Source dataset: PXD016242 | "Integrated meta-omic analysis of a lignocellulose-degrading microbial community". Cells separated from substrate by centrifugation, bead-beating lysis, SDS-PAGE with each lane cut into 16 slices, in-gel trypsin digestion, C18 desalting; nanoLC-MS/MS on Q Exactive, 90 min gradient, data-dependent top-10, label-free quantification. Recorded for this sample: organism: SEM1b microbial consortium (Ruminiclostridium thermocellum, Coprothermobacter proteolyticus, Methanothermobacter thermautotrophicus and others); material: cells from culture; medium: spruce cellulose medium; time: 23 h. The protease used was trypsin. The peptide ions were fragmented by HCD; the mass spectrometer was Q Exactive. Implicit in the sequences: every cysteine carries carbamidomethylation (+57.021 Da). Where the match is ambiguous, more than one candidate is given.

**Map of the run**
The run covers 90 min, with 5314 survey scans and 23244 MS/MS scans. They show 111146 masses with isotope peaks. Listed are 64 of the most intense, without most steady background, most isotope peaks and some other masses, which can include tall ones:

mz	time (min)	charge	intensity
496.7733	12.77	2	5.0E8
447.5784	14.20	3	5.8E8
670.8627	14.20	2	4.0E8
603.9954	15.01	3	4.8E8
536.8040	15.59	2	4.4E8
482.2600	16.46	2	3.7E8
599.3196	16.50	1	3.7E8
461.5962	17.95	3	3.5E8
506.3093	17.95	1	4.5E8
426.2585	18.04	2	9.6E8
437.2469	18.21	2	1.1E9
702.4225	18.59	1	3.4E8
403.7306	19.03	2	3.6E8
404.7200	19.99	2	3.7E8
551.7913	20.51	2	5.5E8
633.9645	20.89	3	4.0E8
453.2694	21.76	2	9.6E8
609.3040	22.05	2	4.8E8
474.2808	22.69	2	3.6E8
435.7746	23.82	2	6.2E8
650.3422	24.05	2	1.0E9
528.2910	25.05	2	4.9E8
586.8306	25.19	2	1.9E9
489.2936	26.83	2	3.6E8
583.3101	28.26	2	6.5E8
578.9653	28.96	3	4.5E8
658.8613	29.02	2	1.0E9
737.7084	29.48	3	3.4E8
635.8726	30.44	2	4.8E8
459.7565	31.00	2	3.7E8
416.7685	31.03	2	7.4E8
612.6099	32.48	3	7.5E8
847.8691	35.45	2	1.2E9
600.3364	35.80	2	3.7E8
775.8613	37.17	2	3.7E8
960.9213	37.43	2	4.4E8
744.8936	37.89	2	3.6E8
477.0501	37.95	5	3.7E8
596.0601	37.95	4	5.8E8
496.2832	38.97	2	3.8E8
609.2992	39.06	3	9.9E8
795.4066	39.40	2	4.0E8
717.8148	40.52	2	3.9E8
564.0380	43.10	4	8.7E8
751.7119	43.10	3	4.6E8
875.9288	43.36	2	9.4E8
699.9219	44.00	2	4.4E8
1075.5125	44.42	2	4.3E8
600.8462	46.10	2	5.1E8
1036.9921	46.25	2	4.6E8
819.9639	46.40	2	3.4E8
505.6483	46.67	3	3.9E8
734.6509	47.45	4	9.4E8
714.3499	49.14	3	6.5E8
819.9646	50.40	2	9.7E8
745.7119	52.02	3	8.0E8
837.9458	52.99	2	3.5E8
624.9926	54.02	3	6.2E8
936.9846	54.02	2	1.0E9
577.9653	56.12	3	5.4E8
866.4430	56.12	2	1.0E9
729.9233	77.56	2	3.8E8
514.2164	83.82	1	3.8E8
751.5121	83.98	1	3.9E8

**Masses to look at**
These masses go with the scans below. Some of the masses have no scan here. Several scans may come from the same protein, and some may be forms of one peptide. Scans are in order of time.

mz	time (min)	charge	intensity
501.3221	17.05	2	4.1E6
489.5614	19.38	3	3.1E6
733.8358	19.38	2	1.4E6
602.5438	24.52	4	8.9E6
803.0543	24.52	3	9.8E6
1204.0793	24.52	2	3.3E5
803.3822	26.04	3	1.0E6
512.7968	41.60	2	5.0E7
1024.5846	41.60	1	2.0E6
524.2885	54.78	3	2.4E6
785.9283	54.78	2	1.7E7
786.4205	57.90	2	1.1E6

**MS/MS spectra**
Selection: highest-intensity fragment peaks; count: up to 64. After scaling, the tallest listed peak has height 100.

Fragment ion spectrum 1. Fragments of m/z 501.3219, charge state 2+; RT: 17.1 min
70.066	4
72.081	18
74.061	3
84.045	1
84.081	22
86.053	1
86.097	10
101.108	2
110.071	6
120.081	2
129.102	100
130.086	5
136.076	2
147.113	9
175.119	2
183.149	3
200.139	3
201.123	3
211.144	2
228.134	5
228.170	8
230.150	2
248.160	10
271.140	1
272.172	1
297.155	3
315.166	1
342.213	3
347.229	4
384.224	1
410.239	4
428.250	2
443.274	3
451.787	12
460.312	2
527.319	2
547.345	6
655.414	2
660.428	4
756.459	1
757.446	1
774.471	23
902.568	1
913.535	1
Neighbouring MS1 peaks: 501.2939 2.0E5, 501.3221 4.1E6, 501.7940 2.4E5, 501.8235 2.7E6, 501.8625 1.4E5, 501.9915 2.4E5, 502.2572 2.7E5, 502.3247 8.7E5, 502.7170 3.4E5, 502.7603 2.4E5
Proposed sequence: VKNISLVTK
Certainty: secure, 99%
Competing matches: nothing close
From: YvlB/LiaX N-terminal domain-containing protein (Cthe_2130, A3DHA6, Acetivibrio thermocellus)
Annotated peaks:
129.102  y1-H2O
774.471  y7
84.081  K-NH3 immonium
72.081  V immonium
451.787  y8 2+
86.097  L/I immonium
248.160  y2
147.113  y1
228.170  b2
547.345  y5
130.086  y1-NH3
228.134  int NI
660.428  y6
347.229  y3
342.213  b3
201.123  int IS
74.061  T immonium
443.274  y8-NH3 2+
200.139  int NI-CO
297.155  int NIS-H2O
428.250  int NISL
101.108  K immonium
230.150  y2-H2O
211.144  b2-NH3
460.312  y4
655.414  b6
902.568  y8
315.166  int NIS
757.446  y7-NH3
756.459  y7-H2O

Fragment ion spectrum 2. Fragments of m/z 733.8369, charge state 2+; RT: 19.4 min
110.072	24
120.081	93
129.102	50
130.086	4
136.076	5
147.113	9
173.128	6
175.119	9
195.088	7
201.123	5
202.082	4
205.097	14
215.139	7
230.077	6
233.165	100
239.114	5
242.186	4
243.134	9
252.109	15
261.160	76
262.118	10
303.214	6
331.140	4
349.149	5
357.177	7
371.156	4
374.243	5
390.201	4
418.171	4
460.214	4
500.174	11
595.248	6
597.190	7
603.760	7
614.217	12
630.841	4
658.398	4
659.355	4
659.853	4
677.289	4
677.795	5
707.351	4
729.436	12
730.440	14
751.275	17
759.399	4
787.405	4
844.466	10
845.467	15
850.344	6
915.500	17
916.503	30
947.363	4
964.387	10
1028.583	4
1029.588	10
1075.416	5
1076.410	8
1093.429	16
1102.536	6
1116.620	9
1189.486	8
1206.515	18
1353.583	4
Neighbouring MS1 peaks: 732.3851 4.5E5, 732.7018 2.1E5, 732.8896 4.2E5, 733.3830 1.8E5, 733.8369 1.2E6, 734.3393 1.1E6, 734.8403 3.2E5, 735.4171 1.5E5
Proposed sequence: IFIENVHNHNDD
Certainty: secure, 99%
Competing matches: nothing close
From: YvlB/LiaX N-terminal domain-containing protein (Cthe_2130, A3DHA6, Acetivibrio thermocellus)
Annotated peaks:
233.165  a2
120.081  F immonium
261.160  b2
110.072  H immonium
1206.515  y10
751.275  y6
1093.429  y9
252.109  int HN
614.217  y5
500.174  y4
964.387  y8
243.134  int IE
1076.410  y9-NH3
1189.486  y10-NH3
357.177  int IEN
597.190  y5-NH3
603.760  y10 2+
215.139  int IE-CO
595.248  y10-NH3 2+
850.344  y7
230.077  int ND
1075.416  y9-H2O
677.795  y11 2+ M+1
374.243  b3
947.363  y8-NH3
202.082  int ND-CO
677.289  y11 2+
1353.583  y11
390.201  int FIE

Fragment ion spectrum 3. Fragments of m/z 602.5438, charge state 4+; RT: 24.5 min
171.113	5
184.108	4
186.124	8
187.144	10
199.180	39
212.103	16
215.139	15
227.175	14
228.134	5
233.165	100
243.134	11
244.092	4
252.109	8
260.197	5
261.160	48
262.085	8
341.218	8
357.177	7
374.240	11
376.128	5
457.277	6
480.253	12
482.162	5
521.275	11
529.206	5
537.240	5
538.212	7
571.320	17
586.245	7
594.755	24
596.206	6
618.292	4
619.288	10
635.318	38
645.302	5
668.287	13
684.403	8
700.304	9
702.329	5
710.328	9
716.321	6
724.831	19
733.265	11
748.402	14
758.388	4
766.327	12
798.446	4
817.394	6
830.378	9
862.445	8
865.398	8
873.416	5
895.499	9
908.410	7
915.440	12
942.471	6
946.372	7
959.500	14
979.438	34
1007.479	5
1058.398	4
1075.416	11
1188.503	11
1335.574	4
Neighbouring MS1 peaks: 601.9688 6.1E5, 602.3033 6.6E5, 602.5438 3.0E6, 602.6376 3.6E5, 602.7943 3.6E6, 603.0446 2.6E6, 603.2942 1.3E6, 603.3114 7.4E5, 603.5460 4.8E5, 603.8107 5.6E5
Proposed sequence: IFIENVHNHNDDPNINM[+15.9949]NLK
Certainty: probable, 90%
Competing matches: nothing close
From: YvlB/LiaX N-terminal domain-containing protein (Cthe_2130, A3DHA6, Acetivibrio thermocellus)
Annotated peaks:
233.165  a2
261.160  b2
635.318  y5
724.831  b12 2+
571.320  y5-CH4SO
959.500  y8
748.402  y6
480.253  y8 2+
521.275  y4
374.240  b3
830.378  b14 2+
700.304  int PNINM[+15.9949]N
895.499  y8-CH4SO
684.403  y6-CH4SO
862.445  y7
357.177  int IEN
716.321  b12-NH3 2+
942.471  y8-NH3
457.277  y4-CH4SO
260.197  y2
376.128  int NM[+15.9949]N
482.162  int HNDD
618.292  y5-NH3
798.446  y7-CH4SO

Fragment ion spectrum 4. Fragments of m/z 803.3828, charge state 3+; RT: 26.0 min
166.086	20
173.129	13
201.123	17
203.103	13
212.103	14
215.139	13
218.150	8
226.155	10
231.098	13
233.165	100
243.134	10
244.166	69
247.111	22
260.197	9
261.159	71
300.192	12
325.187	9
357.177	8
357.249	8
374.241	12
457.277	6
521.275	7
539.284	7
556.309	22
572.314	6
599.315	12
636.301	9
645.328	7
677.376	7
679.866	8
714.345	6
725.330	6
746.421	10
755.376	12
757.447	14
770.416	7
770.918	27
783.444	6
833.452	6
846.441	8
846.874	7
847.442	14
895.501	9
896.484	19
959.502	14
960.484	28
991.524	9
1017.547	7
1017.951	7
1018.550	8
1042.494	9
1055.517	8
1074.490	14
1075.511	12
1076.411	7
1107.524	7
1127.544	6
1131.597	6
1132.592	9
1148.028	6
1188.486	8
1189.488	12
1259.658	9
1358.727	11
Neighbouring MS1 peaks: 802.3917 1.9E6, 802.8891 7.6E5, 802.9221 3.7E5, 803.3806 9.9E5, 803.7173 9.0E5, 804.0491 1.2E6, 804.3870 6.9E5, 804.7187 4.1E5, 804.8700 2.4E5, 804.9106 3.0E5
Compared with scan 3, this peptide measures about 0.98 Da heavier. Recurring here: that scan's b2, b3, y2 and y4. Moved by the same mass: that scan's y5 to 636.301, y8 to 960.484.
Proposed sequence: IFIENVHNHNDDPNIN[+0.9840]M[+15.9949]NLK
Certainty: favoured, 80%
Competing matches: IFIENVHNHNDDPNINM[+15.9949]N[+0.9840]LK - outside chance, 5%
The site of the modification is ambiguous.
From: YvlB/LiaX N-terminal domain-containing protein (Cthe_2130, A3DHA6, Acetivibrio thermocellus)
Annotated peaks for the first candidate:
233.165  a2
261.159  b2
960.484  y8
896.484  y8-CH4SO
1074.490  y18 2+
374.241  b3
599.315  b5-H2O
1075.511  y9
260.197  y2
325.187  int PNI
1042.494  y18-CH4SO 2+
636.301  y5
357.177  int IEN
521.275  y4
846.874  y14 2+
1017.951  b17 2+
457.277  y4-CH4SO
1148.028  y19 2+

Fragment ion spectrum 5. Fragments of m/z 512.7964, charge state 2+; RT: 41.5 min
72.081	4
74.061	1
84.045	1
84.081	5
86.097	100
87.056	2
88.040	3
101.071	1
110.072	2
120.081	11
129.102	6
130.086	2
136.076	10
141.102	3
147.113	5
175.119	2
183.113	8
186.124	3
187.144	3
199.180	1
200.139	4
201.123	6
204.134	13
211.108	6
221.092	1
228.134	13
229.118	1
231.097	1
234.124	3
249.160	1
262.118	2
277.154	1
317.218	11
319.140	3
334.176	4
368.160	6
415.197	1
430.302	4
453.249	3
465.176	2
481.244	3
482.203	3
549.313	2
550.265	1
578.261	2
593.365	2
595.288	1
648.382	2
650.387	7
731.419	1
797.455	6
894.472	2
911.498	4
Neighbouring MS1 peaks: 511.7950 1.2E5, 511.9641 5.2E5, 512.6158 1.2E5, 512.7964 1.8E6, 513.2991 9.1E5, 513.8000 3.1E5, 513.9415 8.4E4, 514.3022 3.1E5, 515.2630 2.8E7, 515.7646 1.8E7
Proposed sequence: INFGYIIGK
Certainty: secure, 99%
Competing matches: nothing close
From: YvlB/LiaX N-terminal domain-containing protein (Cthe_2130, A3DHA6, Acetivibrio thermocellus)
Annotated peaks:
86.097  L/I immonium
204.134  y2
228.134  b2
120.081  F immonium
317.218  y3
136.076  Y immonium
650.387  y6
129.102  y1-H2O
368.160  int FGY
211.108  b2-NH3
797.455  y7
147.113  y1
84.081  K-NH3 immonium
334.176  int GYI
911.498  y8
200.139  a2
430.302  y4
481.244  int FGYI
186.124  y2-H2O
482.203  int NFGY
319.140  int NFG
234.124  int NF-CO
87.056  N immonium
262.118  int NF
130.086  y1-NH3
894.472  y8-NH3
578.261  b5-NH3
593.365  y5
221.092  int GY
595.288  b5
415.197  b4-NH3
249.160  int YI-CO
277.154  int YI

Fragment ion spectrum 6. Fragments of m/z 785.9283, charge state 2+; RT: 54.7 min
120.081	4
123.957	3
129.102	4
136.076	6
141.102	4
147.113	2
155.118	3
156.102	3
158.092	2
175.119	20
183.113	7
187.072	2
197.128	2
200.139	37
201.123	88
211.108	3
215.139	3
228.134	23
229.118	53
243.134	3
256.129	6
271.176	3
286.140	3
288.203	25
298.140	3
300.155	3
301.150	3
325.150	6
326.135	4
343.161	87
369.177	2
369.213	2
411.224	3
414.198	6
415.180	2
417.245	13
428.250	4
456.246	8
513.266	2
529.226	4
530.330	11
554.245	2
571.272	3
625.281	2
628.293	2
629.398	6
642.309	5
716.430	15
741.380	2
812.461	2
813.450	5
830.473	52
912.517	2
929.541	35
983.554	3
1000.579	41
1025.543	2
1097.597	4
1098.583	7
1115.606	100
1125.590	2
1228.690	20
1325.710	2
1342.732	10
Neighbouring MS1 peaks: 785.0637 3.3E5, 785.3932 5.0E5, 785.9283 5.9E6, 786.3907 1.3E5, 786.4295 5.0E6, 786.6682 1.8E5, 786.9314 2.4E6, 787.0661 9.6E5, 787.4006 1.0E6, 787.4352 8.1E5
Proposed sequence: DINIDAVNSVIEIR
Certainty: secure, 99%
Competing matches: nothing close
From: YvlB/LiaX N-terminal domain-containing protein (Cthe_2130, A3DHA6, Acetivibrio thermocellus)
Annotated peaks:
1115.606  y10
201.123  a2
343.161  b3
229.118  b2
830.473  y7
1000.579  y9
200.139  int IN-CO
929.541  y8
288.203  y2
228.134  int IN
175.119  y1
1228.690  y11
716.430  y6
417.245  y3
530.330  y4
1342.732  y12
456.246  b4
1098.583  y10-NH3
629.398  y5
414.198  int NIDA
325.150  b3-H2O
813.450  y7-NH3
642.309  b6
428.250  a4
326.135  b3-NH3
1097.597  y10-H2O
301.150  int VNS
215.139  int IE-CO
271.176  y2-NH3
243.134  int IE
211.108  b2-H2O
571.272  b5
286.140  int DAV
300.155  int IDA
983.554  y9-NH3
1325.710  y12-NH3
625.281  b6-NH3
812.461  y7-H2O
158.092  y1-NH3
187.072  int DA
912.517  y8-NH3
554.245  b5-NH3
741.380  b7

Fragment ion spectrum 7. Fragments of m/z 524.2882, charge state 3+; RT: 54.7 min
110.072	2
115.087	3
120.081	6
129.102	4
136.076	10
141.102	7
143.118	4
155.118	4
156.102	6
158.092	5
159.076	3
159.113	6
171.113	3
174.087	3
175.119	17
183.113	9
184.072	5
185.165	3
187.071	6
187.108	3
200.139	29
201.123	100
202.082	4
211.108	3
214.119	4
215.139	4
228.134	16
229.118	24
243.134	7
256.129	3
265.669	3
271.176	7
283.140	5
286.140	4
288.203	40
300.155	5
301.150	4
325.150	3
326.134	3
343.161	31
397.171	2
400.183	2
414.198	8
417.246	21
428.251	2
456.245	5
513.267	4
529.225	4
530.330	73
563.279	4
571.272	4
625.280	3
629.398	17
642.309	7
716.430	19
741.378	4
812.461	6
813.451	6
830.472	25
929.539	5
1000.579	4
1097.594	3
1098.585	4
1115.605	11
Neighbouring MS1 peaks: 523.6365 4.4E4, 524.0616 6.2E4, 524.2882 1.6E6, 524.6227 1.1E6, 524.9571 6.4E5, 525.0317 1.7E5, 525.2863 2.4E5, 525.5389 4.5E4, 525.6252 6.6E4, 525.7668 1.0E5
The same neutral mass as scan 6, at another charge and at about the same time. The peaks in common include scan 6's y3, y4, y5, y6, y7, y8, y9 and y10.
Proposed sequence: DINIDAVNSVIEIR
Certainty: secure, 99%
Competing matches: nothing close
From: YvlB/LiaX N-terminal domain-containing protein (Cthe_2130, A3DHA6, Acetivibrio thermocellus)
Annotated peaks:
201.123  a2
530.330  y4
288.203  y2
343.161  b3
200.139  int IN-CO
830.472  y7
229.118  b2
417.246  y3
716.430  y6
175.119  y1
629.398  y5
228.134  int IN
1115.605  y10
414.198  int NIDA
642.309  b6
243.134  int IE
271.176  y2-NH3
812.461  y7-H2O
159.113  int SV-CO
187.071  int DA
813.451  y7-NH3
300.155  int IDA
184.072  int NS-H2O
283.140  int VNS-H2O
158.092  y1-NH3
456.245  b4
929.539  y8
202.082  int NS
301.150  int VNS
741.378  b7
286.140  int DAV
215.139  int IE-CO
143.118  int AV-CO
214.119  int VN
1000.579  y9
571.272  b5
1098.585  y10-NH3
174.087  int NS-CO
265.669  y4 2+
159.076  int DA-CO
325.150  b3-H2O
211.108  b2-H2O
625.280  b6-NH3
326.134  b3-NH3
171.113  int AV
187.108  int SV
1097.594  y10-H2O
428.251  a4
400.183  int DAVN

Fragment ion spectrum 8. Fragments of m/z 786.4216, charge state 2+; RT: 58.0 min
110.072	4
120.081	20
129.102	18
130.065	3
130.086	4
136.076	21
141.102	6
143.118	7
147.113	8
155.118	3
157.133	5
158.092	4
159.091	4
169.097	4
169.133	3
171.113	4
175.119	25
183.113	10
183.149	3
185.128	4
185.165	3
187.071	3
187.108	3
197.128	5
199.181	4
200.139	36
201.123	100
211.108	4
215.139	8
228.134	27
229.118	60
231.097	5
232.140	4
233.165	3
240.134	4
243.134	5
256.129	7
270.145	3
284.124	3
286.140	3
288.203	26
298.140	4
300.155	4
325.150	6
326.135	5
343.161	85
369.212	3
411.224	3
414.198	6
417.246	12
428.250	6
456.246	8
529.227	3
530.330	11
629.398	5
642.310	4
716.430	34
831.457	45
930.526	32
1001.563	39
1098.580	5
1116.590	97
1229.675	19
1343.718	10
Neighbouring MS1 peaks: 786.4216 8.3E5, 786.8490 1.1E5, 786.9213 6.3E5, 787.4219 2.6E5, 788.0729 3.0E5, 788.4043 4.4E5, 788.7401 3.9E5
Against scan 7, this peptide measures about 0.99 Da heavier. Recurring here: scan 7's b4, b6, y1, y2, y3, y4, y5 and y6. Moved by the same mass: scan 7's y7 to 831.457, y8 to 930.526, y9 to 1001.563, y10 to 1116.590.
Proposed sequence: DINIDAVN[+0.9840]SVIEIR
Certainty: secure, 99%
Competing matches: nothing close
From: YvlB/LiaX N-terminal domain-containing protein (Cthe_2130, A3DHA6, Acetivibrio thermocellus)
Annotated peaks:
201.123  a2
1116.590  y10
343.161  b3
229.118  b2
831.457  y7
1001.563  y9
200.139  int IN-CO
716.430  y6
930.526  y8
228.134  int IN
288.203  y2
175.119  y1
1229.675  y11
417.246  y3
530.330  y4
1343.718  y12
215.139  int IE-CO
456.246  b4
143.118  int AV-CO
325.150  b3-H2O
414.198  int NIDA
428.250  a4
1098.580  y10-H2O
243.134  int IE
326.135  b3-NH3
629.398  y5
300.155  int IDA
169.097  int SV-H2O
642.310  b6
171.113  int AV
211.108  b2-H2O
158.092  y1-NH3
187.071  int DA
286.140  int DAV
187.108  int SV

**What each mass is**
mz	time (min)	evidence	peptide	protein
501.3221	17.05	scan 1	VKNISLVTK	YvlB/LiaX N-terminal domain-containing protein (A3DHA6)
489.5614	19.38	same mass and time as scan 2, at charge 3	IFIENVHNHNDD	YvlB/LiaX N-terminal domain-containing protein (A3DHA6)
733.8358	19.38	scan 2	IFIENVHNHNDD	YvlB/LiaX N-terminal domain-containing protein (A3DHA6)
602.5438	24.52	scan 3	IFIENVHNHNDDPNINM[+15.9949]NLK	YvlB/LiaX N-terminal domain-containing protein (A3DHA6)
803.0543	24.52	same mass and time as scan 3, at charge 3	IFIENVHNHNDDPNINM[+15.9949]NLK	YvlB/LiaX N-terminal domain-containing protein (A3DHA6)
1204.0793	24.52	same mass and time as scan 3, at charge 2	IFIENVHNHNDDPNINM[+15.9949]NLK	YvlB/LiaX N-terminal domain-containing protein (A3DHA6)
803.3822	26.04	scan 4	IFIENVHNHNDDPNIN[+0.9840]M[+15.9949]NLK (site uncertain)	YvlB/LiaX N-terminal domain-containing protein (A3DHA6)
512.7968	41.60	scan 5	INFGYIIGK	YvlB/LiaX N-terminal domain-containing protein (A3DHA6)
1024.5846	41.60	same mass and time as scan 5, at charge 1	INFGYIIGK	YvlB/LiaX N-terminal domain-containing protein (A3DHA6)
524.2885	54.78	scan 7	DINIDAVNSVIEIR	YvlB/LiaX N-terminal domain-containing protein (A3DHA6)
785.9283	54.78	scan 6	DINIDAVNSVIEIR	YvlB/LiaX N-terminal domain-containing protein (A3DHA6)
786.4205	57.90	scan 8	DINIDAVN[+0.9840]SVIEIR	YvlB/LiaX N-terminal domain-containing protein (A3DHA6)

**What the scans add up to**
- Scans 1, 2, 3, 4, 5, 6, 7 and 8: 5 peptides of YvlB/LiaX N-terminal domain-containing protein (Cthe_2130, A3DHA6, Acetivibrio thermocellus). These scans cover residues 244-252, 294-316 and 332-351 of its 430 residues.